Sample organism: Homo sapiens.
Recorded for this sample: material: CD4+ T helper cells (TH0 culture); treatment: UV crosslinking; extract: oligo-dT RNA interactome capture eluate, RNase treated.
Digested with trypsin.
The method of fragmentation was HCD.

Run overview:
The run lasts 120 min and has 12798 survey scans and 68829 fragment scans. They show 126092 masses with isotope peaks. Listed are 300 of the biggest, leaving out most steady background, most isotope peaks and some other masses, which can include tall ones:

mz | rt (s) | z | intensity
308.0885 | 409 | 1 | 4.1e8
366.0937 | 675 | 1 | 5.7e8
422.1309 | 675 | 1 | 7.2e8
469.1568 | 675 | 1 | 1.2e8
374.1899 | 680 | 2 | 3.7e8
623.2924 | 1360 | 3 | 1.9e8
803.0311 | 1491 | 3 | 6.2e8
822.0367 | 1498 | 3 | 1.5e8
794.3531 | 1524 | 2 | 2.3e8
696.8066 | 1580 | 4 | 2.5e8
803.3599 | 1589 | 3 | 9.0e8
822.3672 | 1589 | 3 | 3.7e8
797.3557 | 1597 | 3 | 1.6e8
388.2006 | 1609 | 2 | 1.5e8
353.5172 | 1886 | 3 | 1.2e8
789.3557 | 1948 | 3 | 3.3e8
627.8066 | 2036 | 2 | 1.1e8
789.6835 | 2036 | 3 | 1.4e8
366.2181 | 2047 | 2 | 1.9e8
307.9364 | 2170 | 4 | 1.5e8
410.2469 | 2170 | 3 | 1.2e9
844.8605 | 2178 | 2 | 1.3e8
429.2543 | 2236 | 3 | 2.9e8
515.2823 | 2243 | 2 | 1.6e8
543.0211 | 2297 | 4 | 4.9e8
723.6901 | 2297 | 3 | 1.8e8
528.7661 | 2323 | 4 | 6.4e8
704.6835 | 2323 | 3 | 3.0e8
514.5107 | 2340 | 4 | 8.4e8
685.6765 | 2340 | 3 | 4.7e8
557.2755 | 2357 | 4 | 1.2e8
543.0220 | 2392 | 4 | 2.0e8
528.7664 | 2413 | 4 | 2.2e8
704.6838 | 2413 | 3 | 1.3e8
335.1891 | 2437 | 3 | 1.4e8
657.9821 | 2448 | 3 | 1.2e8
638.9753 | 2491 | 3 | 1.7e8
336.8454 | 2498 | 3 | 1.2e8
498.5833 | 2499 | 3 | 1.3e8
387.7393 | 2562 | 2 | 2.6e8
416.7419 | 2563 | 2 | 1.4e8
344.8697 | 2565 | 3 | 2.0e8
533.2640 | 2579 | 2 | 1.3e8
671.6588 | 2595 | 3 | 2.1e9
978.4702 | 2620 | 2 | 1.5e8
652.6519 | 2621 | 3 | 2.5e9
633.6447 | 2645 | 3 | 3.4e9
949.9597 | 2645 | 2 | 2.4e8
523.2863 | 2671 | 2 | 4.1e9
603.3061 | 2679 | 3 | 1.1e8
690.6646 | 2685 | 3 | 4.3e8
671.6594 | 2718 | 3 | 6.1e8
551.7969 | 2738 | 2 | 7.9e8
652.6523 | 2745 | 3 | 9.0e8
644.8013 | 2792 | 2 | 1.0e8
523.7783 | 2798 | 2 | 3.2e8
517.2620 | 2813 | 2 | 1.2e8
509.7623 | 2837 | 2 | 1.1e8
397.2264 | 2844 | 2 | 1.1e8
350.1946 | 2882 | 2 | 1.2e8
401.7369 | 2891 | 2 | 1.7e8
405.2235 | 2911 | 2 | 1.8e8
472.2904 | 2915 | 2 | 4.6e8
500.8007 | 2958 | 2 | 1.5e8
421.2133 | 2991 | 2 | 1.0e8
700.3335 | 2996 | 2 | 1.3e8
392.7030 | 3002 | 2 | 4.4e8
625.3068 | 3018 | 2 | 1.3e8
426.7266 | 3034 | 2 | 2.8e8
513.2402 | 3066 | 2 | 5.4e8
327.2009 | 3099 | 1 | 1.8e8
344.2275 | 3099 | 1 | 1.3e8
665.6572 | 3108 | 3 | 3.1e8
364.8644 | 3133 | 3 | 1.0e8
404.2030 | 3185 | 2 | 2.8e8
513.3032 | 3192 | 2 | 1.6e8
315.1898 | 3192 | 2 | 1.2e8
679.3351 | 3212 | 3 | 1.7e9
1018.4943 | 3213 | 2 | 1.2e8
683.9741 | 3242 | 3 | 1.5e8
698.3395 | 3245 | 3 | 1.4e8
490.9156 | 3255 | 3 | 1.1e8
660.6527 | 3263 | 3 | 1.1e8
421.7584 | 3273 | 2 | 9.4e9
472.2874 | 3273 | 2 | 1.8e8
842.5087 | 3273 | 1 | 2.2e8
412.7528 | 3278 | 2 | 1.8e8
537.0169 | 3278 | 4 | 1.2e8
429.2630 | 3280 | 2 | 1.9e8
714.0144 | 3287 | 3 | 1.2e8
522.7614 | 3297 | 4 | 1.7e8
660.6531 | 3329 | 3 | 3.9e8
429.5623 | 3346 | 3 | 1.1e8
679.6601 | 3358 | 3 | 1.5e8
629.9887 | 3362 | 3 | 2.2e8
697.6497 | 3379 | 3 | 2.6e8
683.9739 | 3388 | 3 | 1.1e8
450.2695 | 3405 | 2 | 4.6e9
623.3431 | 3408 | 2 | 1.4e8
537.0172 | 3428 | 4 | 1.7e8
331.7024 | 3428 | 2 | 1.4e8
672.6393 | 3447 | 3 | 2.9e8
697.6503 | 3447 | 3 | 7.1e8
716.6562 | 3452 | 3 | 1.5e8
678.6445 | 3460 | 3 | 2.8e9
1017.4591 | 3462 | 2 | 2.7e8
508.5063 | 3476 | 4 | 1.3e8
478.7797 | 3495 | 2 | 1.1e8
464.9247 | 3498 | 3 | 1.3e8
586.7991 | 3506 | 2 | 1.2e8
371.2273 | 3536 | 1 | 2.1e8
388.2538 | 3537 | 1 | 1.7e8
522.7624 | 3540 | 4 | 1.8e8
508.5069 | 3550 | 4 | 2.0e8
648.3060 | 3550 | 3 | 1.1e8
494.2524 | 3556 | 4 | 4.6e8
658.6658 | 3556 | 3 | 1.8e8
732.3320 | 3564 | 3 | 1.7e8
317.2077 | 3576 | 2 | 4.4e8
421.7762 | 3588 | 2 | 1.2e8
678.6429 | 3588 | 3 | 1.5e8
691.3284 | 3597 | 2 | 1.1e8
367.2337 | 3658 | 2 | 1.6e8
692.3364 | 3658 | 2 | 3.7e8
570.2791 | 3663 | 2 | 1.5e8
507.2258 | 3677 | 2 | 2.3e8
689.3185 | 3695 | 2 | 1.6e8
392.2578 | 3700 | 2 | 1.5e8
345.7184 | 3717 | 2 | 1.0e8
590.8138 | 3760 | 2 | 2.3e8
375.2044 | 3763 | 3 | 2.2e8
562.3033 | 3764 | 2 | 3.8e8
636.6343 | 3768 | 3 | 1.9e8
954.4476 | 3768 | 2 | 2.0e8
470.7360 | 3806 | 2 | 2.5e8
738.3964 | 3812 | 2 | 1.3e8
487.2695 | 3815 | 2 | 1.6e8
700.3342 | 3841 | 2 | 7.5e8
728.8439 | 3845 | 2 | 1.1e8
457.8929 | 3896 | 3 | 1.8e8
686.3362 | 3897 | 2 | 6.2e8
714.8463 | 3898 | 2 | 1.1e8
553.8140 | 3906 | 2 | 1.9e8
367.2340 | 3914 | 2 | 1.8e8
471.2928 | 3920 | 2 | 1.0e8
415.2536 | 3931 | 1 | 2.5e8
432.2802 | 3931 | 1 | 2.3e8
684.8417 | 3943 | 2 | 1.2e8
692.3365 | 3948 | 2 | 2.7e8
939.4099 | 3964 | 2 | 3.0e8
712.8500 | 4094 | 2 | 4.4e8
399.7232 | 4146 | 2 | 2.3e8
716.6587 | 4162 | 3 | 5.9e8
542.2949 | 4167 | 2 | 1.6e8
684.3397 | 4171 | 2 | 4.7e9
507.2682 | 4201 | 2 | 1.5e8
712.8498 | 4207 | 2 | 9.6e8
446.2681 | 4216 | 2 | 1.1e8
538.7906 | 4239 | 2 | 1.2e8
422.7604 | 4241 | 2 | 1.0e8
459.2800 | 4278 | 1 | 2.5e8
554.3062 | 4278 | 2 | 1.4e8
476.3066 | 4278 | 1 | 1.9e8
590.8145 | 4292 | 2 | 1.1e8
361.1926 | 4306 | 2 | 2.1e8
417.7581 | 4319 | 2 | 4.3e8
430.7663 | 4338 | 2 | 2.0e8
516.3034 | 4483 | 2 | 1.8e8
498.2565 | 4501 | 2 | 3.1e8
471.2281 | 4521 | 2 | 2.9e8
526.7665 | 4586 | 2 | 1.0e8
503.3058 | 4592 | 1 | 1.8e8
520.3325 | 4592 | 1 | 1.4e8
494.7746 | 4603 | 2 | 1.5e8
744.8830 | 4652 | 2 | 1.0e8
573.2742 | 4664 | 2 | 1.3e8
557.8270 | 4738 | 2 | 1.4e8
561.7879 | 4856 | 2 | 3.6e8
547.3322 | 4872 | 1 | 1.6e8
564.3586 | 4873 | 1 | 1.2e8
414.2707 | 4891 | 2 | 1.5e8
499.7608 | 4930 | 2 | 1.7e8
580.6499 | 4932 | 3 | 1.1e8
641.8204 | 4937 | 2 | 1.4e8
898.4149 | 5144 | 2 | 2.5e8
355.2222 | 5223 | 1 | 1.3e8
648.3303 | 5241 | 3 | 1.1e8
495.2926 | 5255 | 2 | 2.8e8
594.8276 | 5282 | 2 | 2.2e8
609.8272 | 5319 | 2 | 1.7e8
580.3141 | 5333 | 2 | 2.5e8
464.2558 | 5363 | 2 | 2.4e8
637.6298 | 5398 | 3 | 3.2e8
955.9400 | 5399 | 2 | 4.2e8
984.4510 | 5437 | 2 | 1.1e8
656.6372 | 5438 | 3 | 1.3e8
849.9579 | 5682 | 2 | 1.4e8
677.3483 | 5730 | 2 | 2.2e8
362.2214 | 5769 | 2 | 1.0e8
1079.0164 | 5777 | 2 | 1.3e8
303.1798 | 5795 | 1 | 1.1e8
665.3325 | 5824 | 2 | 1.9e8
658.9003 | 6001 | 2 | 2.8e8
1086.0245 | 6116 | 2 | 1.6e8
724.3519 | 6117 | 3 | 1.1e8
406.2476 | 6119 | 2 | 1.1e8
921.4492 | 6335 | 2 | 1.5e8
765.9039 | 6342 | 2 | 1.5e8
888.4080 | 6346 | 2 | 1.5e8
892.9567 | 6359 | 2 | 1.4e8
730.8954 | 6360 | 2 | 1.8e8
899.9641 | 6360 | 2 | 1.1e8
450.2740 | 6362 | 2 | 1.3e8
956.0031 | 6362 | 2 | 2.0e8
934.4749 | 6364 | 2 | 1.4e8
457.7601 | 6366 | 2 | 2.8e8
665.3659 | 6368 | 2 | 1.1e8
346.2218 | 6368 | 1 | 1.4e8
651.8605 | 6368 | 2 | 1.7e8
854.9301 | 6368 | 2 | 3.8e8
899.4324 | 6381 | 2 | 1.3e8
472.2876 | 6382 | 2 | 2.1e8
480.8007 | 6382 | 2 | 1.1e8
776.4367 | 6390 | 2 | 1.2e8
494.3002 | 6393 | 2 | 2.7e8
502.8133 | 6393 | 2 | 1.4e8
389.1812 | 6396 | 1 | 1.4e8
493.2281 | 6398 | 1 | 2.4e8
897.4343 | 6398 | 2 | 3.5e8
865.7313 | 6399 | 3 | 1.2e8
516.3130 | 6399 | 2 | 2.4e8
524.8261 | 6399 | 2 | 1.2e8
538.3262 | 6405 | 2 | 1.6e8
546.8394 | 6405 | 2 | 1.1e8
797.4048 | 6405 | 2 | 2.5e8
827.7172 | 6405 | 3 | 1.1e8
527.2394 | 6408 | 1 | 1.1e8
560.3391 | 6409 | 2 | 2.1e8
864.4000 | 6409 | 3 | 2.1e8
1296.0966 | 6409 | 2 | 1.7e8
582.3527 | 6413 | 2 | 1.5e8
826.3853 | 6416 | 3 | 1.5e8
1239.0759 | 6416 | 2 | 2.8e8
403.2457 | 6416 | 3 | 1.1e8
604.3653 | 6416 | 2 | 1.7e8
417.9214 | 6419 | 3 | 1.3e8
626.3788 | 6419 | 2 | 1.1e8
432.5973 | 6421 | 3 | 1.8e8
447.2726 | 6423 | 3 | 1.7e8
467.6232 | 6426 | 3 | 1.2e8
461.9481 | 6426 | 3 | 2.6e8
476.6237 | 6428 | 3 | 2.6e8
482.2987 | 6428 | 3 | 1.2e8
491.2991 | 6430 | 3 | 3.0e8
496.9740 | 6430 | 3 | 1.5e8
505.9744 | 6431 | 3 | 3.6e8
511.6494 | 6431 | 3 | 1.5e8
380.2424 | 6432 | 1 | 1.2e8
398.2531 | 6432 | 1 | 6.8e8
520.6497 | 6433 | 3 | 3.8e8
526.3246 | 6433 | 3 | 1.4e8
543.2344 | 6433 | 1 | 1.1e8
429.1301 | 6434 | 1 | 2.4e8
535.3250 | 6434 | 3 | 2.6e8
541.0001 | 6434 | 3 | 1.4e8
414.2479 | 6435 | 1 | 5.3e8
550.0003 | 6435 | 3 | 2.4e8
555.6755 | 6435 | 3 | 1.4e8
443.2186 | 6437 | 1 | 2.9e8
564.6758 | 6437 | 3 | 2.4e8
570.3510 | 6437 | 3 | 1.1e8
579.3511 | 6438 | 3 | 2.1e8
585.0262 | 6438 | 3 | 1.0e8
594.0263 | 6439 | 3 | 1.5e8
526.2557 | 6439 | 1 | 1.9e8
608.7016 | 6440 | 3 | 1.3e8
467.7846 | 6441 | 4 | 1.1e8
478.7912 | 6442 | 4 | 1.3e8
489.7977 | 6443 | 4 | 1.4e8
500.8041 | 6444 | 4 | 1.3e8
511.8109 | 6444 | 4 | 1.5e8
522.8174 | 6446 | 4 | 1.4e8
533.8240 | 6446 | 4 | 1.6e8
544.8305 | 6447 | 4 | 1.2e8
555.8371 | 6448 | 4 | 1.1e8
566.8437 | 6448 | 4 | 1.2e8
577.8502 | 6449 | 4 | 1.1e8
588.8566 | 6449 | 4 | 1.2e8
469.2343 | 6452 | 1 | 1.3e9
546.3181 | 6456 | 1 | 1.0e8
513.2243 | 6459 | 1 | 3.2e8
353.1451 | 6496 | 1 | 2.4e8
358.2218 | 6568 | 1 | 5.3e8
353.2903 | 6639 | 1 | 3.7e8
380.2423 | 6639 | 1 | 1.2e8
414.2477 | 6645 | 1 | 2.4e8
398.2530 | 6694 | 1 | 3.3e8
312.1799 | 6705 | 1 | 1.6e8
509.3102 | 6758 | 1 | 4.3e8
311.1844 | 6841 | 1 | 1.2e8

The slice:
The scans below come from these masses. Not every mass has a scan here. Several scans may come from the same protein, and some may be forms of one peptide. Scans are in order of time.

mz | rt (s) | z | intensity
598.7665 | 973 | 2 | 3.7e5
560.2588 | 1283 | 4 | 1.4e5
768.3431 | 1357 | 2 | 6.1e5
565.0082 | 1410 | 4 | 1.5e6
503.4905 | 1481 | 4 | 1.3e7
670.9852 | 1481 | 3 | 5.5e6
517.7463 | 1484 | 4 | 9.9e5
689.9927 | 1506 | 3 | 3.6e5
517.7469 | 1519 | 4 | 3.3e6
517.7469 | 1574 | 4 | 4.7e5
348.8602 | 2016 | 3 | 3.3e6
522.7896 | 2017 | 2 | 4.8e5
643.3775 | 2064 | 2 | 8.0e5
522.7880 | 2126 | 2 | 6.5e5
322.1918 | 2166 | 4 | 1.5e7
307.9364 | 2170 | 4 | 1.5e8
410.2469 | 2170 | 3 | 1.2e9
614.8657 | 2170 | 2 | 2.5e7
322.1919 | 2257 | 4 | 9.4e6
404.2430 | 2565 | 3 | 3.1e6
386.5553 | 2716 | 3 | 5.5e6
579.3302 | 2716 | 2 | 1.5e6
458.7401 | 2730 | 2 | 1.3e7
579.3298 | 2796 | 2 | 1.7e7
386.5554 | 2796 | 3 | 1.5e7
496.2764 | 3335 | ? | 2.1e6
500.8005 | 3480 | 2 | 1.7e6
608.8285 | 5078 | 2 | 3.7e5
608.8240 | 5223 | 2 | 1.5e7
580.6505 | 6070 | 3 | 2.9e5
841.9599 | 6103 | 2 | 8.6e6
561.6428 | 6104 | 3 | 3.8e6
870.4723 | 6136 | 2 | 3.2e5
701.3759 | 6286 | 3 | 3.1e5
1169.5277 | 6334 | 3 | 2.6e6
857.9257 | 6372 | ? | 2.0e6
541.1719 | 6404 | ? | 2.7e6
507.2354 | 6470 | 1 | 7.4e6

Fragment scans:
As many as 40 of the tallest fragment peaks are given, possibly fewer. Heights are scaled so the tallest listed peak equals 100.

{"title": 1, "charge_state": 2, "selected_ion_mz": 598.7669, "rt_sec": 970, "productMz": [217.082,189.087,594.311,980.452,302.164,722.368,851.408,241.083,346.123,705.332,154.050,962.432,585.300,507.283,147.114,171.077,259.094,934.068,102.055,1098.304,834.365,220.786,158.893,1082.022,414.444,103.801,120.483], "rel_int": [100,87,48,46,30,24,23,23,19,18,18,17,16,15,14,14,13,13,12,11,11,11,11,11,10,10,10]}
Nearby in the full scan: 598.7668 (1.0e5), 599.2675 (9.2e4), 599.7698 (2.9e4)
ID: SEEEQSSSSVK (almost certain, 99%)
Fragment ions: immonium E (102.06), y1 (147.11), a2 (189.09), b2 (217.08), internal EE-H2O (241.08), internal EE (259.09), b3 (346.12), y5 (507.28), y6 (594.31), y7-NH3 (705.33), y7 (722.37), y8 (851.41), y9-H2O (962.43), y9 (980.45)

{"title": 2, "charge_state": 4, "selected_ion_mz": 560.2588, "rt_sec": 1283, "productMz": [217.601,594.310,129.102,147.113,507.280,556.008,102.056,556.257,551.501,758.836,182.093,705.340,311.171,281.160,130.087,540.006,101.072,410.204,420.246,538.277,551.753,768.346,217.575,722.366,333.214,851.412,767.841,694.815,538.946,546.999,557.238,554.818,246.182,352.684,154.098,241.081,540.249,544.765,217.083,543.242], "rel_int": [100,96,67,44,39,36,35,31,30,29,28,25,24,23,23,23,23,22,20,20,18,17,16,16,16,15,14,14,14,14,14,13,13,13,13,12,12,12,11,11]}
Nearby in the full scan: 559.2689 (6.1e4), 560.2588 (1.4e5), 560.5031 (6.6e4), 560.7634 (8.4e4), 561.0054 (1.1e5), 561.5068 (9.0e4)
ID: QAVEM(ox)KND(-h2o)KSEEEQSSSSVK (less likely, 35%); QAVEM(ox)KNDKSE(-h2o)EEQSSSSVK (less likely, 15%); QAVEM(ox)KNDKSEE(-h2o)EQSSSSVK (less likely, 15%); QAVEM(ox)KNDKS(-h2o)EEEQSSSSVK (less likely, 10%)
Fragment ions for the leading candidate: a1 (101.07), immonium E (102.06), y1-H2O (129.10), y1-NH3 (130.09), y1 (147.11), b2-H2O (182.09), internal SE (217.08), y2 (246.18), b3-H2O (281.16), y3 (333.21), y7-H2O++ (352.68), b4-H2O (410.20), y4 (420.25), y5 (507.28), precursor-NH3++++ (556.01), precursor-NH3++++ iso1 (556.26), b5-H2O (557.24), y6 (594.31), y7-NH3 (705.34), y7 (722.37), b13++ (758.84), y14++ (768.35), y8 (851.41)

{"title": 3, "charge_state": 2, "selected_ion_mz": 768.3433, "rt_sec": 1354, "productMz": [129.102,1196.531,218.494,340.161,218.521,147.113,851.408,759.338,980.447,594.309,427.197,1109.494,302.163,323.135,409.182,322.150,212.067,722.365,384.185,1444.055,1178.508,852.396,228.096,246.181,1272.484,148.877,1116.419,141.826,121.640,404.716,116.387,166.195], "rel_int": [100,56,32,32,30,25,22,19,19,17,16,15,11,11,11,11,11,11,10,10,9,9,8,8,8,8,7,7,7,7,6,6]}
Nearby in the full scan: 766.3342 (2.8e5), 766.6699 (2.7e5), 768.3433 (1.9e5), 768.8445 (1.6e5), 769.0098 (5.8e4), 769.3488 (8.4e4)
Against scan 1, this peptide measures about 339.15 Da heavier. Recurring here: scan 1's y1, y6, y7, y8 and y9.
ID: ND(-h2o)KSEEEQSSSSVK (highly likely, 85%)
Fragment ions: y1-H2O (129.10), y1 (147.11), b2 (212.07), y2 (246.18), b3-H2O (322.15), b3-NH3 (323.14), b3 (340.16), b4-H2O (409.18), b4 (427.20), y6 (594.31), y7 (722.37), precursor-H2O++ (759.34), y8 (851.41), y9 (980.45), y10 (1109.49), y11-H2O (1178.51), y11 (1196.53), b12-H2O (1272.48)

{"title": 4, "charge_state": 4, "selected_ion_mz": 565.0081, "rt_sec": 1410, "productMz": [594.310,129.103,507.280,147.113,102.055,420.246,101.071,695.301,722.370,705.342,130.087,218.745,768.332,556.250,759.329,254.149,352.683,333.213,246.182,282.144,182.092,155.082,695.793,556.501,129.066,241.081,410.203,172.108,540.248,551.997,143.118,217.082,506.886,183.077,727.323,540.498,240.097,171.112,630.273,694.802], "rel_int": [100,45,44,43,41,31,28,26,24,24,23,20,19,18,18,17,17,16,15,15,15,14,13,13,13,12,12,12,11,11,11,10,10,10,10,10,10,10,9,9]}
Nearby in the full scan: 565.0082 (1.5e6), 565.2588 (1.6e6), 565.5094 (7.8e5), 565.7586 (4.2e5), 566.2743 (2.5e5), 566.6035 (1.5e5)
Compared with scan 1, this peptide measures about 1060.48 Da heavier. Recurring here: that scan's y1, y5, y6 and y7.
ID: QAVEM(ox)KN(deam)DKSEEEQSSSSVK (more likely than not, 70%)
Fragment ions: a1 (101.07), immonium E (102.06), y1-H2O (129.10), y1-NH3 (130.09), internal AV-CO (143.12), y1 (147.11), internal AV (171.11), a2 (172.11), b2-H2O (182.09), b2-NH3 (183.08), internal SE (217.08), y2 (246.18), b3-NH3 (282.14), y3 (333.21), y7-H2O++ (352.68), b4-H2O (410.20), y4 (420.25), y5 (507.28), y6 (594.31), b12-H2O++ (694.80), b12-NH3++ (695.30), y7-NH3 (705.34), y7 (722.37), b13-H2O++ (759.33), b13++ (768.33)

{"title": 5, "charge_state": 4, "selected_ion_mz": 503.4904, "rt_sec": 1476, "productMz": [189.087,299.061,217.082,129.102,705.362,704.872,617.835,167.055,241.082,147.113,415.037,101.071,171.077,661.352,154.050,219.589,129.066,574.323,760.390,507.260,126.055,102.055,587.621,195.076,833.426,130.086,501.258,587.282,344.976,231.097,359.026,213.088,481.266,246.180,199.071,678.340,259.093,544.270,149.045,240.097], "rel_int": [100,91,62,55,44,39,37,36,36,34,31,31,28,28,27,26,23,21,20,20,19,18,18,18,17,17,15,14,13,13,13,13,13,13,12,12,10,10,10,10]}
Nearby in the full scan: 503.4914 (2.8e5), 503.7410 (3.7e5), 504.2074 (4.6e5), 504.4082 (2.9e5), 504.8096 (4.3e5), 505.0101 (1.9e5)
ID: SEEEQSSSSVKKDETNVK (almost certain, 99%)
Fragment ions: immonium Q (101.07), immonium E (102.06), y1-H2O (129.10), y1-NH3 (130.09), y1 (147.11), a2 (189.09), b2-H2O (199.07), b2 (217.08), y2 (246.18), y8++ (481.27), y10++ (574.32), y11++ (617.84), y12++ (661.35), y13++ (704.87), y14-NH3++ (760.39), y7 (833.43)

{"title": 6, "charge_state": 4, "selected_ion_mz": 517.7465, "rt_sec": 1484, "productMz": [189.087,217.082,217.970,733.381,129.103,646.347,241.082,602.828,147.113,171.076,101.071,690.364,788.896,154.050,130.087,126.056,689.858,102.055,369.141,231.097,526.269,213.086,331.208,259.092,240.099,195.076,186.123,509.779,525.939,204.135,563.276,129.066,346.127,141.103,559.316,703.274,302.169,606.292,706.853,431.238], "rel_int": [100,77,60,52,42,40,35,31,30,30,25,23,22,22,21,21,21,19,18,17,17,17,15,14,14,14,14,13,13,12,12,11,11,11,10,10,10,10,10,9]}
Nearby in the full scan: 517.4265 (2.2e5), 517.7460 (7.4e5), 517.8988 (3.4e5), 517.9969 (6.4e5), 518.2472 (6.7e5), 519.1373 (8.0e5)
ID: SEEEQSSSSVKKDE(cam)TNVK (less likely, 35%); SEEEQSSSSVKKD(cam)ETNVK (less likely, 30%); SEEEQSSSSVKK(cam)DETNVK (less likely, 5%); SEEEQSSSSVK(cam)KDETNVK (less likely, 5%)
Fragment ions for the leading candidate: immonium Q (101.07), immonium E (102.06), y1-H2O (129.10), y1-NH3 (130.09), y1 (147.11), a2 (189.09), b2 (217.08), internal EE-CO (231.10), internal EE-H2O (241.08), internal EE (259.09), b3 (346.13), y11+++ (431.24), y8++ (509.78), y9++ (559.32), y10++ (602.83), y11++ (646.35), y12++ (689.86), y12++ iso1 (690.36), y13++ (733.38), y14-NH3++ (788.90)

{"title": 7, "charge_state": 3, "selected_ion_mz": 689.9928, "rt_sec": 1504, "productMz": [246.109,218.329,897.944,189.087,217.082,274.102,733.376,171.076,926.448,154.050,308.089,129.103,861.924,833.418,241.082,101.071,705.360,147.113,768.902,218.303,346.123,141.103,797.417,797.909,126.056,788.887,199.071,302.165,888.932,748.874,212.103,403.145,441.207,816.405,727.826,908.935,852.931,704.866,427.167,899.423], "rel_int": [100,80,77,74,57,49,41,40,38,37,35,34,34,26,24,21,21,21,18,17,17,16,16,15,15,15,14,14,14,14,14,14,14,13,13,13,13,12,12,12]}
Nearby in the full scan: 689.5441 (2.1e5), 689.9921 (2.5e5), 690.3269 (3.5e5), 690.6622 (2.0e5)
ID: SEE(cam)EQSSSSVKKDETNVK (less likely, 10%); SEEE(cam)QSSSSVKKDETNVK (less likely, 10%); SEEEQSSSSVKKDE(cam)TNVK (less likely, 5%); SEEEQSSSSVKKD(cam)ETNVK (less likely, 5%)
Fragment ions for the leading candidate: immonium Q (101.07), y1-H2O (129.10), y1 (147.11), a2 (189.09), b2-H2O (199.07), b2 (217.08), internal DET (346.12), b3 (403.15), y13++ (704.87), y14++ (768.90), y7-NH3 (816.41), y15++ (833.42), y16++ (926.45)

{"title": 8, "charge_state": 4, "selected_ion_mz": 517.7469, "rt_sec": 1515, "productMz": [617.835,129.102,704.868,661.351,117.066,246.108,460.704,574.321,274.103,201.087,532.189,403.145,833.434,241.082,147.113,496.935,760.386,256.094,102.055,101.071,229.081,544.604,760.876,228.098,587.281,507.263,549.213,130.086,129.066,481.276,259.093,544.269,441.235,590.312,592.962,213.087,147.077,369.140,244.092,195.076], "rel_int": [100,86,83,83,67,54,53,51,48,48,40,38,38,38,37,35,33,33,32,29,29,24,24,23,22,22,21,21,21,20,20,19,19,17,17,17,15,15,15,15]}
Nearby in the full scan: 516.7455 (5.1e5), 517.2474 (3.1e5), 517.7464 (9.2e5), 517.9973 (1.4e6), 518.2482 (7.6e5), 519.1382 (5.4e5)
Compared with scan 5, the neutral mass is about 57.03 Da heavier. Shared peaks include that scan's y1, y7, y10++, y11++, y12++ and y13++. Shifted by that mass: scan 5's b2 to 274.10.
ID: (cam)-SEEEQSSSSVKKDETNVK (more likely than not, 70%); SE(cam)EEQSSSSVKKDETNVK (less likely, 5%)
Fragment ions for the leading candidate: immonium Q (101.07), immonium E (102.06), a1 (117.07), y1-H2O (129.10), y1-NH3 (130.09), y1 (147.11), internal EE-H2O (241.08), a2 (246.11), b2-H2O (256.09), internal EE (259.09), b2 (274.10), b3 (403.15), y12+++ (441.24), b4 (532.19), y10++ (574.32), y5 (590.31), y11++ (617.84), y12++ (661.35), y13++ (704.87), y14-NH3++ (760.39), y7 (833.43)

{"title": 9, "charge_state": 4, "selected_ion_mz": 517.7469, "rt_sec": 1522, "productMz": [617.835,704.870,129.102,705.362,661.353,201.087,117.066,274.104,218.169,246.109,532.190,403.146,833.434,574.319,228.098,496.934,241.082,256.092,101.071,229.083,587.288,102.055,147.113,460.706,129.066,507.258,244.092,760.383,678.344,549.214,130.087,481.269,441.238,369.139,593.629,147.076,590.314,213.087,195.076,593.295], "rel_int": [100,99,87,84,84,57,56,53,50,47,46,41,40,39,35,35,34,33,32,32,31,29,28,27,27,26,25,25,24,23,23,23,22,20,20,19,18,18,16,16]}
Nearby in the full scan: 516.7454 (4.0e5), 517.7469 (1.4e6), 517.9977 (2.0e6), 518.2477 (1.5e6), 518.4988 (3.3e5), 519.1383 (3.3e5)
Against scan 5, this peptide measures about 57.03 Da heavier. The peaks in common include that scan's y1, y7, y8++, y10++, y11++, y12++ and y13++. Shifted by that mass: that scan's b2 to 274.10.
ID: (cam)-SEEEQSSSSVKKDETNVK (more likely than not, 65%); SE(cam)EEQSSSSVKKDETNVK (less likely, 5%)
Fragment ions for the leading candidate: immonium Q (101.07), immonium E (102.06), a1 (117.07), y1-H2O (129.10), y1-NH3 (130.09), y1 (147.11), a2 (246.11), b2-H2O (256.09), b2 (274.10), b3 (403.15), y12+++ (441.24), y8++ (481.27), b4 (532.19), y10++ (574.32), y5 (590.31), y11++ (617.84), y12++ (661.35), y13++ (704.87), y14-NH3++ (760.38), y7 (833.43)

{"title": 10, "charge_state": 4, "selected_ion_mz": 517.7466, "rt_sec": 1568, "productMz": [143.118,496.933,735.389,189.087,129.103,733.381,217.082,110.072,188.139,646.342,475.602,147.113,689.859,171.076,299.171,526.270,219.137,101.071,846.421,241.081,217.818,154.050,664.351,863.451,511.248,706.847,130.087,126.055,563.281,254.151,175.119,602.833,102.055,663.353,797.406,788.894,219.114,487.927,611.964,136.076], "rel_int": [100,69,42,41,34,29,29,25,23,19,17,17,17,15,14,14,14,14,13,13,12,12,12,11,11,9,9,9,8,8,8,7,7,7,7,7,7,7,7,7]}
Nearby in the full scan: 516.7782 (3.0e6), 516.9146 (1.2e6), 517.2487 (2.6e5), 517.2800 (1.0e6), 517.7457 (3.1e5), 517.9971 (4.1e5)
ID: SEEEQSSSSVKKDE(cam)TNVK (less likely, 20%); SEEEQSSSSVKKD(cam)ETNVK (less likely, 15%)
Fragment ions for the leading candidate: immonium Q (101.07), immonium E (102.06), y1-H2O (129.10), y1-NH3 (130.09), y1 (147.11), a2 (189.09), b2 (217.08), y10++ (602.83), y11++ (646.34), y12++ (689.86), y13++ (733.38), y14-NH3++ (788.89), y14++ (797.41)

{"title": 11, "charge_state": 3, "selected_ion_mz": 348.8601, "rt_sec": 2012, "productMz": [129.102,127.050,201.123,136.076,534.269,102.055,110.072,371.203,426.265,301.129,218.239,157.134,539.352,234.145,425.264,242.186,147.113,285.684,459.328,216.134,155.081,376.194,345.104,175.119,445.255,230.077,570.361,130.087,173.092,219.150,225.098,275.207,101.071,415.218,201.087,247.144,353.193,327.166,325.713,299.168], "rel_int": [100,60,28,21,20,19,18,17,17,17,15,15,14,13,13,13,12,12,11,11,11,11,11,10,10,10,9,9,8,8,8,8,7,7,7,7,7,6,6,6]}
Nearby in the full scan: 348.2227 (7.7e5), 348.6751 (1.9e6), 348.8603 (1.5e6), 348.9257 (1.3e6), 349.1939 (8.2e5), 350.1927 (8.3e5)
ID: (cam)-GDDLQAIKK (less likely, 20%); GD(cam)DLQAIKK (less likely, 15%)
Fragment ions for the leading candidate: immonium Q (101.07), y1-H2O (129.10), y1-NH3 (130.09), y1 (147.11), b2 (230.08), y2 (275.21), y5-NH3++ (285.68), b3 (345.10), y4 (459.33), y5-NH3 (570.36)

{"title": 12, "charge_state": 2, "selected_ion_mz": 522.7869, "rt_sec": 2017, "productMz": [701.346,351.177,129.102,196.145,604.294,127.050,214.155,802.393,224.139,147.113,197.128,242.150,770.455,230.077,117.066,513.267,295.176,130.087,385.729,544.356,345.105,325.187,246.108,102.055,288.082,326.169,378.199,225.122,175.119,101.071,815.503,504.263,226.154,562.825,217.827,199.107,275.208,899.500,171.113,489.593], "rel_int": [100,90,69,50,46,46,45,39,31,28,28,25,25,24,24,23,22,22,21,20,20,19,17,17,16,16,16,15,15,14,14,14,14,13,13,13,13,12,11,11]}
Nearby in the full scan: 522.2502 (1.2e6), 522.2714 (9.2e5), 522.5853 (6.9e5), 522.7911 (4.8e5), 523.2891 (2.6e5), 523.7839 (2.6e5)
ID: GD(cam)DLQAIKK (less likely, 20%); (cam)-GDDLQAIKK (less likely, 15%)
Fragment ions for the leading candidate: immonium Q (101.07), y1-H2O (129.10), y1-NH3 (130.09), y1 (147.11), b2 (230.08), y2 (275.21), b3 (345.11), y7 (815.50)

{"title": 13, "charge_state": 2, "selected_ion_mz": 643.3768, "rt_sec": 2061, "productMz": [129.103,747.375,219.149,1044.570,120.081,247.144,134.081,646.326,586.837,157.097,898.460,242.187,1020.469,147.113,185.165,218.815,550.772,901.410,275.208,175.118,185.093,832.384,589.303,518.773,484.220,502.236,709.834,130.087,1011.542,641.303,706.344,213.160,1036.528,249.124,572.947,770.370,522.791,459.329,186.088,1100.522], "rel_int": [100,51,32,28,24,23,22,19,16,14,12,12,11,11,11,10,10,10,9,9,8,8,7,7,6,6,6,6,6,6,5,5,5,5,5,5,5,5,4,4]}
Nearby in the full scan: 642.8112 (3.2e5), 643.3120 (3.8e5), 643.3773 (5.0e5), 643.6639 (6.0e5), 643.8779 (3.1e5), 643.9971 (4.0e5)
ID: LKGD(cam)DLQAIKK (less likely, 35%); LKGDD(cam)LQAIKK (less likely, 35%)
Fragment ions for the leading candidate: y1-H2O (129.10), y1-NH3 (130.09), y1 (147.11), b2 (242.19), y2 (275.21), y4 (459.33), y9++ (522.79), y10++ (586.84), b8 (898.46), b9 (1011.54), y9 (1044.57)

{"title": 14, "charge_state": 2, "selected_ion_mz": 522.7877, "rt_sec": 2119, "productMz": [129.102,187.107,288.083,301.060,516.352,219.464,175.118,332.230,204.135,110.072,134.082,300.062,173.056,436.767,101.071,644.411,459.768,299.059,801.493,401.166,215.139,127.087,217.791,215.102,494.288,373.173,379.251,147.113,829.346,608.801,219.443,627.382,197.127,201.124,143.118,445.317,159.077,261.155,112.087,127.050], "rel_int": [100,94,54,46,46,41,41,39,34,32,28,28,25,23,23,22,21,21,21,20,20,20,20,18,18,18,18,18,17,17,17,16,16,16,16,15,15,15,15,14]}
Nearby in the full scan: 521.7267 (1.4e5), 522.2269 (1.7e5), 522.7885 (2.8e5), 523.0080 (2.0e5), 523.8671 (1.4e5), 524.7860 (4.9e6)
ID: GDDLQAIK(cam)K (more likely than not, 70%)
Fragment ions: immonium Q (101.07), y1-H2O (129.10), y1 (147.11), b2 (173.06), b3 (288.08), y2 (332.23), a4 (373.17), y6++ (379.25), b4 (401.17), y7++ (436.77), y3 (445.32), y4 (516.35), y5-NH3 (627.38), y5 (644.41)

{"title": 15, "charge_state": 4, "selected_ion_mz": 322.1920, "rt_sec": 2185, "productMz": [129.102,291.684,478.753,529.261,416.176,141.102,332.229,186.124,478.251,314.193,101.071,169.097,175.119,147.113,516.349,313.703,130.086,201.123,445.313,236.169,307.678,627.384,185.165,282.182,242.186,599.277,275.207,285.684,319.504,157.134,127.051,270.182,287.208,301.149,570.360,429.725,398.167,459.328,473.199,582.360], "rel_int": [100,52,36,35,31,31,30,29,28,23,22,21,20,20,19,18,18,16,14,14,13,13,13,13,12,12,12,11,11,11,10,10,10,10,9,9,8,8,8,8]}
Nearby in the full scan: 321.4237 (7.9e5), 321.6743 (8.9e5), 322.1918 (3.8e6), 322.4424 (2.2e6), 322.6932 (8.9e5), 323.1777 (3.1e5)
ID: LKGDDLQAIK(cam)K (more likely than not, 70%)
Fragment ions: immonium Q (101.07), y1-H2O (129.10), y1-NH3 (130.09), b3-H2O++ (141.10), y1 (147.11), b2 (242.19), b3-NH3 (282.18), internal KGD (301.15), y5-NH3++ (314.19), y2 (332.23), internal KGDD (416.18), y3 (445.31), y4 (516.35), b5 (529.26), y5-NH3 (627.38)

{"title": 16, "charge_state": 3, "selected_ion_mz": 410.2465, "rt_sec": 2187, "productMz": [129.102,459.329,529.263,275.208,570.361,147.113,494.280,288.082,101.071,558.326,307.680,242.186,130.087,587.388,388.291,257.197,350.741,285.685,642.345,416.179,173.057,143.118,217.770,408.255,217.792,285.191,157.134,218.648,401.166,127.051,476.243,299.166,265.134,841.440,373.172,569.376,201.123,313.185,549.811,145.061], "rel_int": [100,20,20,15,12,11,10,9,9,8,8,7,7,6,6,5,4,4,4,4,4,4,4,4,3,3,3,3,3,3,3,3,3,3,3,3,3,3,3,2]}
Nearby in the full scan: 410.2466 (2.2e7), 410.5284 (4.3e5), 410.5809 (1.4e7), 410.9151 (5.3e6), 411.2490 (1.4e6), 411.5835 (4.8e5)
ID: LKGDDLQAIKK (almost certain, 99%)
Fragment ions: immonium Q (101.07), y1-H2O (129.10), y1-NH3 (130.09), internal GD-CO (145.06), y1 (147.11), internal GD (173.06), b2 (242.19), y2-H2O (257.20), b5++ (265.13), y2 (275.21), y5-NH3++ (285.69), internal GDD (288.08), internal LQA (313.19), y6++ (350.74), y3 (388.29), internal GDDL (401.17), y7++ (408.26), internal KGDD (416.18), y4 (459.33), y9++ (494.28), b5 (529.26), y10-NH3++ (549.81), y10++ (558.33), y5-NH3 (570.36), y5 (587.39), b6 (642.35), b8 (841.44)

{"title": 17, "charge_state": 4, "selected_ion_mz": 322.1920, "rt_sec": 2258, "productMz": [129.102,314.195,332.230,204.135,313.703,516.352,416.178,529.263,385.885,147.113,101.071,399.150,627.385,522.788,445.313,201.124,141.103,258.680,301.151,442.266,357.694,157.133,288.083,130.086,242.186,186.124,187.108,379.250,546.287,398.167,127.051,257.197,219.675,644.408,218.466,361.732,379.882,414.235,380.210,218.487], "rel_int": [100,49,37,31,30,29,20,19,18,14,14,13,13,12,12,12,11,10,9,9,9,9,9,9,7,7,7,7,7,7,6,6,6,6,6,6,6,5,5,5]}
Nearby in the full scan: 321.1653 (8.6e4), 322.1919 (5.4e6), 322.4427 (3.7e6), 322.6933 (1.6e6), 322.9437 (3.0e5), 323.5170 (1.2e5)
Compared with scan 16, the neutral mass is about 57.02 Da heavier. Shared peaks include that scan's b2, b5 and y1. Moved by the same mass, divided by the ion's charge: that scan's y2 to 332.23, y3 to 445.31, y4 to 516.35, y5 to 644.41, y6++ to 379.25.
ID: LKGDDLQAIK(cam)K (more likely than not, 70%)
Fragment ions: immonium Q (101.07), y1-H2O (129.10), y1-NH3 (130.09), b3-H2O++ (141.10), y1 (147.11), internal KG (186.12), b2 (242.19), y4++ (258.68), internal GDD (288.08), internal KGD (301.15), y5-NH3++ (314.20), y2 (332.23), y6++ (379.25), b4 (414.24), internal KGDD (416.18), y3 (445.31), y4 (516.35), y9++ (522.79), b5 (529.26), y5-NH3 (627.39), y5 (644.41)

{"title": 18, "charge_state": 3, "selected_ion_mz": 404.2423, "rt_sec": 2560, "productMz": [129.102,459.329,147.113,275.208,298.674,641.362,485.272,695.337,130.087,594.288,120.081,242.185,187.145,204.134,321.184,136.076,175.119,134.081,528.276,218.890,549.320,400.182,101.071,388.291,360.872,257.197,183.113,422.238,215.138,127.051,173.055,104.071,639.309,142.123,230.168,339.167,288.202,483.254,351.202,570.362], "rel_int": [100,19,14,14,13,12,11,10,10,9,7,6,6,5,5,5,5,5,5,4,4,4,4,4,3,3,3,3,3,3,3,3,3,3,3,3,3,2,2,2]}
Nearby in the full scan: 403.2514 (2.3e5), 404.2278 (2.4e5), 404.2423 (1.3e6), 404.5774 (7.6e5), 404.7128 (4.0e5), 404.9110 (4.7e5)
ID: LKGDD(-h2o)LQAIKK (about even, 45%); LKGD(-h2o)DLQAIKK (about even, 45%)
Fragment ions for the leading candidate: immonium Q (101.07), y1-H2O (129.10), y1-NH3 (130.09), y1 (147.11), y4++ (230.17), b2 (242.19), y2-H2O (257.20), y2 (275.21), internal D(-h2o)LQ (339.17), y3 (388.29), y4 (459.33), y9++ (485.27), y10++ (549.32), y5-NH3 (570.36)

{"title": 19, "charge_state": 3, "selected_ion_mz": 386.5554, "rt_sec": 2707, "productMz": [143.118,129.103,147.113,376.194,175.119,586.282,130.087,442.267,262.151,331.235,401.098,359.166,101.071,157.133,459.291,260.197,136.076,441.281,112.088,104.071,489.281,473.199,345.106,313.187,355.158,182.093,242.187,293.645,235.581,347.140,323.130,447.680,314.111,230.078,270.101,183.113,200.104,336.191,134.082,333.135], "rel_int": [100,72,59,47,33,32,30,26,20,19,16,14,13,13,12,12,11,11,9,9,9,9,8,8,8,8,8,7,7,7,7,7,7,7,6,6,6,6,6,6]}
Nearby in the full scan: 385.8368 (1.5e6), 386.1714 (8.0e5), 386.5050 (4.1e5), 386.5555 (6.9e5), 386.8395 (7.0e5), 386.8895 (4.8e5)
ID: (cam)-LKGDDLQAIK (less likely, 35%); LKGDD(cam)LQAIK (less likely, 20%); LKGD(cam)DLQAIK (less likely, 20%)
Fragment ions for the leading candidate: immonium Q (101.07), y1-H2O (129.10), y1-NH3 (130.09), a1 (143.12), y1 (147.11), internal QA (200.10), y2-H2O (242.19), y2 (260.20), b5++ (293.65), internal LQA (313.19), y3 (331.24), y4-H2O (441.28), y4-NH3 (442.27), y4 (459.29), b5 (586.28)

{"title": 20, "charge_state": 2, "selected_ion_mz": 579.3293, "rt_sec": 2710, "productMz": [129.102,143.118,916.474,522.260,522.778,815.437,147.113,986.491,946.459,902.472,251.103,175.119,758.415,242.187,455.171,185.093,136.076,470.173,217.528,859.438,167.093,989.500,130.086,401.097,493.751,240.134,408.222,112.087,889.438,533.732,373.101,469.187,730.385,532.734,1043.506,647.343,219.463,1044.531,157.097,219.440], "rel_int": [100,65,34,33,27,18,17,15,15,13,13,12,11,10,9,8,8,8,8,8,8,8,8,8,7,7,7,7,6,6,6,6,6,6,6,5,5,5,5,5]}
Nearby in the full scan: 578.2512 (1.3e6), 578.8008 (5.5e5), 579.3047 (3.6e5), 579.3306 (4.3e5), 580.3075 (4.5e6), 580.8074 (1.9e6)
ID: LKGD(cam)DLQAIK (less likely, 20%); LKGDD(cam)LQAIK (less likely, 20%)
Fragment ions for the leading candidate: y1-H2O (129.10), y1-NH3 (130.09), y1 (147.11), b2 (242.19), y9++ (522.78), y7 (859.44), y8 (916.47)

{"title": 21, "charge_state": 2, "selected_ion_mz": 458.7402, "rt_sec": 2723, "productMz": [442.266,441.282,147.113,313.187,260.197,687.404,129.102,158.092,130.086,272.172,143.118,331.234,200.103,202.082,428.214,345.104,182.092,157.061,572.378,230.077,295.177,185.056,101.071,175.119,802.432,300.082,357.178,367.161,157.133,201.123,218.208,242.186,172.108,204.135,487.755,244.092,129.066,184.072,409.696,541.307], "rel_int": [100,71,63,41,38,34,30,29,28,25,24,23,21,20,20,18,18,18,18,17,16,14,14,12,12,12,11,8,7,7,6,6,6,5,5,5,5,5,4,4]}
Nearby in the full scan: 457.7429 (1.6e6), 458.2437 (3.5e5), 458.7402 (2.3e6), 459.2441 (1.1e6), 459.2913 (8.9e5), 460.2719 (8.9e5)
ID: (cam)-GDDLQAIK (highly likely, 85%)
Fragment ions: immonium Q (101.07), y1-H2O (129.10), y1-NH3 (130.09), y1 (147.11), internal QA-CO (172.11), internal QA (200.10), a2 (202.08), b2 (230.08), y2-H2O (242.19), y2 (260.20), internal LQA (313.19), y3 (331.23), b3 (345.10), internal DLQ (357.18), internal DLQA (428.21), y4-H2O (441.28), y4-NH3 (442.27), y5 (572.38), y6 (687.40), y7 (802.43)

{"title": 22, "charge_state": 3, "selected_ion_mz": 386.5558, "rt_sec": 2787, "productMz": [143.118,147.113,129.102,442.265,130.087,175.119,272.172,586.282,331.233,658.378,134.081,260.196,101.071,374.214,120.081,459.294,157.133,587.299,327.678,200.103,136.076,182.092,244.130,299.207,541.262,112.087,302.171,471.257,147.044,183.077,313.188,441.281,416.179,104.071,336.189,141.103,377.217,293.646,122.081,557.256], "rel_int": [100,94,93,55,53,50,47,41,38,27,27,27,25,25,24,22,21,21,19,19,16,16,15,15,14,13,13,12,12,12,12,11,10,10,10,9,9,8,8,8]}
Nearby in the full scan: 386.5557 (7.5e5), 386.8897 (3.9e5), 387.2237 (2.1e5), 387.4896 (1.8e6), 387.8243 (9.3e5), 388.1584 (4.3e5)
Compared with scan 21, this peptide measures about 241.18 Da heavier. Recurring here: that scan's y1, y2 and y3. Moved by the same mass: scan 21's b2 to 471.26 (b4 here), b3 to 586.28 (b5 here).
ID: (cam)-LKGDDLQAIK (about even, 50%); LKGD(cam)DLQAIK (less likely, 10%); LK(cam)GDDLQAIK (less likely, 10%)
Fragment ions for the leading candidate: immonium Q (101.07), y1-H2O (129.10), y1-NH3 (130.09), b2-H2O++ (141.10), a1 (143.12), y1 (147.11), internal QA (200.10), y2 (260.20), b5++ (293.65), b2 (299.21), internal LQA (313.19), y3 (331.23), internal KGDD (416.18), y4-H2O (441.28), y4-NH3 (442.27), y4 (459.29), b4 (471.26), b5 (586.28)

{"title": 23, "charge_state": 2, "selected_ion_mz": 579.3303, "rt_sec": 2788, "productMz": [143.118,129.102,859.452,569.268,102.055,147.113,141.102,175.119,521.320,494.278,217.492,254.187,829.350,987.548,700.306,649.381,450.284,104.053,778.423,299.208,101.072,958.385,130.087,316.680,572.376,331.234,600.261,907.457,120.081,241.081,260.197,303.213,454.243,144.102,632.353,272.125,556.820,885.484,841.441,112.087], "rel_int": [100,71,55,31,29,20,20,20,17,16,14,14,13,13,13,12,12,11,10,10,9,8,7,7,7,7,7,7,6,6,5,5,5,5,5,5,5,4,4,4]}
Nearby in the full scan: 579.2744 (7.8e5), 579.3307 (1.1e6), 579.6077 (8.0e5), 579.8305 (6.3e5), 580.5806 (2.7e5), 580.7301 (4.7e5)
Relative to scan 21, the neutral mass is about 241.18 Da heavier. Shared peaks include scan 21's y1, y2, y3 and y5.
ID: (cam)-LKGDDLQAIK (highly likely, 85%)
Fragment ions: immonium Q (101.07), y1-H2O (129.10), y1-NH3 (130.09), a1 (143.12), y1 (147.11), y2 (260.20), b2 (299.21), y3 (331.23), y9++ (494.28), y5 (572.38), y8-H2O (841.44), y8 (859.45), y9 (987.55)

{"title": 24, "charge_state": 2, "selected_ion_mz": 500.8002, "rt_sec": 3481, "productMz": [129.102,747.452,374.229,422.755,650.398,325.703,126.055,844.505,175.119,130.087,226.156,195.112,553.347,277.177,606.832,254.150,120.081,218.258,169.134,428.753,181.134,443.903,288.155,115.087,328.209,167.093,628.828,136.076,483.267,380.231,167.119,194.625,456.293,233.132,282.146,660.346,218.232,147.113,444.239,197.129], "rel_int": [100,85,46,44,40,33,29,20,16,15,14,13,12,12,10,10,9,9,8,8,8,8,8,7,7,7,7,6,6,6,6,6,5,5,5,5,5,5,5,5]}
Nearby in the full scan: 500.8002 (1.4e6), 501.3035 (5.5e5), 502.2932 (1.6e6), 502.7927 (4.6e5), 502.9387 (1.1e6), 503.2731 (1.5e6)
ID: (cam)-VPPPPPIAR (more likely than not, 80%)
Fragment ions: a1 (129.10), internal PP-CO (167.12), y1 (175.12), internal PP (195.11), a2 (226.16), b2 (254.15), y5++ (277.18), y6++ (325.70), y7++ (374.23), y8++ (422.76), y4 (456.29), y5 (553.35), y6 (650.40), y7 (747.45), y8 (844.51)

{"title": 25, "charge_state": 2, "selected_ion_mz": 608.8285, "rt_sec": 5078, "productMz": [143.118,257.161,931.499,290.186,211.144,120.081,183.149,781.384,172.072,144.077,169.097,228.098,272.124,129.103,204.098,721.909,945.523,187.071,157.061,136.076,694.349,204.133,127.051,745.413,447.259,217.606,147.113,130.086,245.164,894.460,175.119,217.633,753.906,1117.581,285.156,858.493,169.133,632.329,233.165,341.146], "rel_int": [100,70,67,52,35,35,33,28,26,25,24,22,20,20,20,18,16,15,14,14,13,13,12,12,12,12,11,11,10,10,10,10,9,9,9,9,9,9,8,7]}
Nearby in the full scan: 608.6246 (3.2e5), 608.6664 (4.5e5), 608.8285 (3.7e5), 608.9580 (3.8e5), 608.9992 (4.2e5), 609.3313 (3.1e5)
ID: VD(cam)SLLENLEK (about even, 40%)
Fragment ions: y1-H2O (129.10), y1-NH3 (130.09), y1 (147.11), b2 (272.12), b3-H2O (341.15), y5 (632.33), y6 (745.41), y7 (858.49), y8 (945.52), y9 (1117.58)

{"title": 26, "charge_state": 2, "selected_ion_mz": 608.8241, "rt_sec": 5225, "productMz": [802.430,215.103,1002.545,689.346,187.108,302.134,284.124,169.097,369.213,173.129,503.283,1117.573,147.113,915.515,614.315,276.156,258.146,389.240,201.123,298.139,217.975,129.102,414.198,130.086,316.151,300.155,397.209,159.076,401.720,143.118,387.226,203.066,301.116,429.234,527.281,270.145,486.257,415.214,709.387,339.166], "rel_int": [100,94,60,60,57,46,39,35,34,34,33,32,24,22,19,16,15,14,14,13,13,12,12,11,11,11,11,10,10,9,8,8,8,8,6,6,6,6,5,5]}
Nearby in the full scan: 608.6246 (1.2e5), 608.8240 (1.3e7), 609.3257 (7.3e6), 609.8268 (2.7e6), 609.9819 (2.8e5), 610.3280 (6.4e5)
ID: VDSLLE(cam)NLEK (highly likely, 90%)
Fragment ions: y1-H2O (129.10), y1-NH3 (130.09), y1 (147.11), internal SL-CO (173.13), a2 (187.11), internal SL (201.12), internal DS (203.07), b2 (215.10), y2-H2O (258.15), y2 (276.16), b3-H2O (284.12), internal DSL-H2O (298.14), internal LE(cam) (300.16), internal E(cam)N (301.12), b3 (302.13), internal DSL (316.15), y3 (389.24), b4-H2O (397.21), y6++ (401.72), internal LE(cam)N (414.20), internal DSLL (429.23), y4-NH3 (486.26), y4 (503.28), internal LLE(cam)N (527.28), y5 (689.35), y6 (802.43), y7 (915.52), y8 (1002.55), y9 (1117.57)

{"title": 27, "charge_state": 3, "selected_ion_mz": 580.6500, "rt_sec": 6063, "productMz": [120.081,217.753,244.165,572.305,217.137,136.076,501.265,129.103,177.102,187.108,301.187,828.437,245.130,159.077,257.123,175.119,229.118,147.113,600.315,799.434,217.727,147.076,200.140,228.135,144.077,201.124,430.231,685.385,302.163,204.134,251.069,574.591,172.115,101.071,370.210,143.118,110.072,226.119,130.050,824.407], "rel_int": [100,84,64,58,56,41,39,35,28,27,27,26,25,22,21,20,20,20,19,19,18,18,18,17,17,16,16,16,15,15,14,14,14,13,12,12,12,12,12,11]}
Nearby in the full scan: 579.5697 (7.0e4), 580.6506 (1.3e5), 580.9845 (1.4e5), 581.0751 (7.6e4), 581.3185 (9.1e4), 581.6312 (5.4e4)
ID: MIAGQVLDINLAAE(cam)PK (more likely than not, 75%)
Fragment ions: immonium Q (101.07), y1-H2O (129.10), y1 (147.11), a2 (217.14), y2 (244.17), b2 (245.13), internal AGQ (257.12), internal IAGQ (370.21), y3 (430.23), y4 (501.27), y5 (572.31), b6 (600.32), y6 (685.39), y7 (799.43), b8 (828.44)

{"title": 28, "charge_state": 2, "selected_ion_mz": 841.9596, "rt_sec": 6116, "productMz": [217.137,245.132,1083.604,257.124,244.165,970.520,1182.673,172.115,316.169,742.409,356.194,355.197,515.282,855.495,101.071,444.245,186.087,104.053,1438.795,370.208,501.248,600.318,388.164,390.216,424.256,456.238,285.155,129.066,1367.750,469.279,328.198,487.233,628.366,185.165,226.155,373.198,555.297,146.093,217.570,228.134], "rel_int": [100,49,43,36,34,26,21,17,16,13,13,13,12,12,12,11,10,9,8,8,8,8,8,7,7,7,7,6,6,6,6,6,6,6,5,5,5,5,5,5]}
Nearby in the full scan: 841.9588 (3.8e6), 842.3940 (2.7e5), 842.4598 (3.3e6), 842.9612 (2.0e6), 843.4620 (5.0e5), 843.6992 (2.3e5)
ID: MIAGQVLDINLAAEPK (almost certain, 99%)
Fragment ions: immonium Q (101.07), immonium M (104.05), internal AG (129.07), internal GQ (186.09), a2 (217.14), y2-H2O (226.16), internal QV (228.13), y2 (244.17), b2 (245.13), internal AGQ (257.12), internal GQV (285.16), b3 (316.17), y3-H2O (355.20), internal AGQV (356.19), internal IAGQ (370.21), y4 (444.25), b5 (501.25), y5 (515.28), b6 (600.32), y6 (628.37), y7 (742.41), y8 (855.50), y9 (970.52), y10 (1083.60), y11 (1182.67), y13 (1367.75), y14 (1438.80)

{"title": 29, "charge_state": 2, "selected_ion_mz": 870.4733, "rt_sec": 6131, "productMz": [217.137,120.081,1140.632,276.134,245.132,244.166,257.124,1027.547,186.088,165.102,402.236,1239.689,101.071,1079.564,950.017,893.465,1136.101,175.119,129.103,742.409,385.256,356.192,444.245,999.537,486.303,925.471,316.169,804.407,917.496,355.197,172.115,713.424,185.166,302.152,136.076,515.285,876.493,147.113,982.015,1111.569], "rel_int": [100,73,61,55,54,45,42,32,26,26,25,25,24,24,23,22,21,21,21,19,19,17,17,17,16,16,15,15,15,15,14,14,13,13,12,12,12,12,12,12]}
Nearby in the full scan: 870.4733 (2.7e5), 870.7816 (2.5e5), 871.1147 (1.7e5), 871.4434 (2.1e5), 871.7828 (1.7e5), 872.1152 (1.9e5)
Against scan 28, this peptide measures about 57.03 Da heavier. Shared peaks include that scan's b2, b3, y2, y4, y5 and y7. Shifted by that mass: that scan's y9 to 1027.55, y10 to 1140.63, y11 to 1239.69.
ID: MIAGQVLD(cam)INLAAEPK (more likely than not, 75%)
Fragment ions: immonium Q (101.07), y1-H2O (129.10), y1 (147.11), a2 (217.14), y2 (244.17), b2 (245.13), internal AGQ (257.12), b3 (316.17), y3-H2O (355.20), internal AGQV (356.19), y4 (444.25), y5 (515.29), y7 (742.41), y9 (1027.55), y10 (1140.63), y11 (1239.69)

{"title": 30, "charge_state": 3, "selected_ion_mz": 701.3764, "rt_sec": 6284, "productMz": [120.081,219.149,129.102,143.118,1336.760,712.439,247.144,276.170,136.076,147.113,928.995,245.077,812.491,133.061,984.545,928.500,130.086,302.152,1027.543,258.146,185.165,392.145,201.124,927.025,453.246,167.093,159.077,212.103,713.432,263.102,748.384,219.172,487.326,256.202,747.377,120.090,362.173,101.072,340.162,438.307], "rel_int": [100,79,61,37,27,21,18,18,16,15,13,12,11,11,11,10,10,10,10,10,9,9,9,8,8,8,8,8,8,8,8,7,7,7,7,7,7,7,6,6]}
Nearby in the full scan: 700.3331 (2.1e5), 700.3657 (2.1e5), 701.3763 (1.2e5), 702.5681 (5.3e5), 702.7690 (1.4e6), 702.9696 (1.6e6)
ID: VFDEFKPLVE(cam)EPQNLIK (less likely, 20%); VFDEFKPLVEE(cam)PQNLIK (less likely, 20%)
Fragment ions for the leading candidate: immonium Q (101.07), immonium F (120.08), y1-H2O (129.10), y1-NH3 (130.09), y1 (147.11), a2 (219.15), internal DE (245.08), b2 (247.14), internal FD (263.10), internal FK (276.17), internal PQN (340.16), b3 (362.17), internal FDE (392.15), internal KPLV (438.31), internal PQNL (453.25), y4 (487.33), y6 (712.44), y15++ (928.50), y15++ iso1 (929.00), y8 (1027.54), y11 (1336.76)

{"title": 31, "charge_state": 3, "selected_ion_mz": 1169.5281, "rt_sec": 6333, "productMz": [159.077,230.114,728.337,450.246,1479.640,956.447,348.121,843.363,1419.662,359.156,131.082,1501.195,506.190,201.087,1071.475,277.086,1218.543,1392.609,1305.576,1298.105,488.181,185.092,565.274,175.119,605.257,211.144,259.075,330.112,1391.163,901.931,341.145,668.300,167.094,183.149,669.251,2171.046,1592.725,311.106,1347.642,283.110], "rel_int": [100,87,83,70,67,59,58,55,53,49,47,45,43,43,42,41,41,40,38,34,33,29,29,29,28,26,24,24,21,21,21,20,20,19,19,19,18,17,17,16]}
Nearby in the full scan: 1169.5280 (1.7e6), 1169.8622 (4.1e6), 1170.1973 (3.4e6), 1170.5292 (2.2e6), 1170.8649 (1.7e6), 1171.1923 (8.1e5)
ID: SAAEM(ox)YGSVTEH(cam)PSPSPLLSSSFDLDYDFQR (about even, 55%); SAAEM(ox)YGSVTE(cam)HPSPSPLLSSSFDLDYDFQR (less likely, 20%)
Fragment ions for the leading candidate: a2 (131.08), b2 (159.08), y1 (175.12), internal PL-CO (183.15), internal PS (185.09), internal AE (201.09), internal PL (211.14), b3 (230.11), internal EM(ox)-H2O (259.08), internal EM(ox) (277.09), internal M(ox)Y-CO (283.11), internal M(ox)Y (311.11), internal AEM(ox)-H2O (330.11), b4-H2O (341.15), internal AEM(ox) (348.12), b4 (359.16), y3 (450.25), b5-H2O (488.18), b5 (506.19), y4 (565.27), b6-CH4SO (605.26), b6 (669.25), y5 (728.34), y6 (843.36), y15++ (901.93), y7 (956.45), y8 (1071.48), y9 (1218.54), y22++ (1298.11), y10 (1305.58), y23++ (1347.64), y24++ (1391.16), y11 (1392.61), y25++ (1419.66), y12 (1479.64), y26++ (1501.20), y13 (1592.73), y19 (2171.05)

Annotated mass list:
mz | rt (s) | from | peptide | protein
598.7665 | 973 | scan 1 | SEEEQSSSSVK | HNRNPC
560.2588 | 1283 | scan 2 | QAVEM(ox)KND(-h2o)KSEEEQSSSSVK (site uncertain) | HNRNPC
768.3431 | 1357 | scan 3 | ND(-h2o)KSEEEQSSSSVK | HNRNPC
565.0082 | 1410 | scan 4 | QAVEM(ox)KN(deam)DKSEEEQSSSSVK (uncertain) | HNRNPC, if the peptide is right
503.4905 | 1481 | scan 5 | SEEEQSSSSVKKDETNVK | HNRNPC
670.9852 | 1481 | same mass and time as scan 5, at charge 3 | SEEEQSSSSVKKDETNVK | HNRNPC
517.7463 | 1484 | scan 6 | SEEEQSSSSVKKDE(cam)TNVK (only a guess) | HNRNPC, if the peptide is right
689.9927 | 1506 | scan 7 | SEE(cam)EQSSSSVKKDETNVK (only a guess) | HNRNPC, if the peptide is right
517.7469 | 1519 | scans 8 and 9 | (cam)-SEEEQSSSSVKKDETNVK (uncertain) | HNRNPC, if the peptide is right
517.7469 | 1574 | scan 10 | SEEEQSSSSVKKDE(cam)TNVK (only a guess) | HNRNPC, if the peptide is right
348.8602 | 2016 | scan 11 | (cam)-GDDLQAIKK (only a guess) | HNRNPC, if the peptide is right
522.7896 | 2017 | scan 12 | GD(cam)DLQAIKK (only a guess) | HNRNPC, if the peptide is right
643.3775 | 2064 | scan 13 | LKGD(cam)DLQAIKK (only a guess) | HNRNPC, if the peptide is right
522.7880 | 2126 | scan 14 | GDDLQAIK(cam)K (uncertain) | HNRNPC, if the peptide is right
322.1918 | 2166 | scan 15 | LKGDDLQAIK(cam)K (uncertain) | HNRNPC, if the peptide is right
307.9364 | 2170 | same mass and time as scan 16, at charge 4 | LKGDDLQAIKK | HNRNPC
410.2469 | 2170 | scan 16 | LKGDDLQAIKK | HNRNPC
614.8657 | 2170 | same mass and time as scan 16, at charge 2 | LKGDDLQAIKK | HNRNPC
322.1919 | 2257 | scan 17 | LKGDDLQAIK(cam)K (uncertain) | HNRNPC, if the peptide is right
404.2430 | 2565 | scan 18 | LKGDD(-h2o)LQAIKK (site uncertain) | HNRNPC
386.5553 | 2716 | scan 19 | (cam)-LKGDDLQAIK (only a guess) | HNRNPC (or a close relative), if the peptide is right
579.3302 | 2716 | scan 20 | LKGD(cam)DLQAIK (only a guess) | HNRNPC (or a close relative), if the peptide is right
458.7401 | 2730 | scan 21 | (cam)-GDDLQAIK | HNRNPC (or a close relative)
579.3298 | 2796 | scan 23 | (cam)-LKGDDLQAIK | HNRNPC (or a close relative)
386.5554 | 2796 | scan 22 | (cam)-LKGDDLQAIK (uncertain) | HNRNPC (or a close relative), if the peptide is right
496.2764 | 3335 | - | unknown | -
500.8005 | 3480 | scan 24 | (cam)-VPPPPPIAR (uncertain) | HNRNPC, if the peptide is right
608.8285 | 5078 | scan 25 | VD(cam)SLLENLEK (only a guess) | HNRNPC (or a close relative), if the peptide is right
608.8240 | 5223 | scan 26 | VDSLLE(cam)NLEK | HNRNPC (or a close relative)
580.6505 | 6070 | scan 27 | MIAGQVLDINLAAE(cam)PK (uncertain) | HNRNPC, if the peptide is right
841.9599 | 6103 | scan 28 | MIAGQVLDINLAAEPK | HNRNPC
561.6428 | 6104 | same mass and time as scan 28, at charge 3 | MIAGQVLDINLAAEPK | HNRNPC
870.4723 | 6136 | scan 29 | MIAGQVLD(cam)INLAAEPK (uncertain) | HNRNPC, if the peptide is right
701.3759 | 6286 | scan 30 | VFDEFKPLVE(cam)EPQNLIK (only a guess) | ALB, if the peptide is right
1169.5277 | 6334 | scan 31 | SAAEM(ox)YGSVTEH(cam)PSPSPLLSSSFDLDYDFQR (uncertain) | HNRNPC, if the peptide is right
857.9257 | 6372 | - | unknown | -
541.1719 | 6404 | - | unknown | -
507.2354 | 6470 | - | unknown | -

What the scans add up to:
- Scans 1, 2, 3, 5, 16, 18, 21, 23, 26 and 28: 9 peptides of Heterogeneous nuclear ribonucleoproteins C1/C2 (HNRNPC, P07910). These scans cover residues 74-89, 188-198, 207-216 and 224-250 of its 306 residues. 3 of the peptides could also come from a close relative. Scans 4, 6, 7, 8, 9, 10, 11, 12, 13, 14, 15, 17, 19, 20, 22, 24, 25, 27, 29 and 31 may belong here too.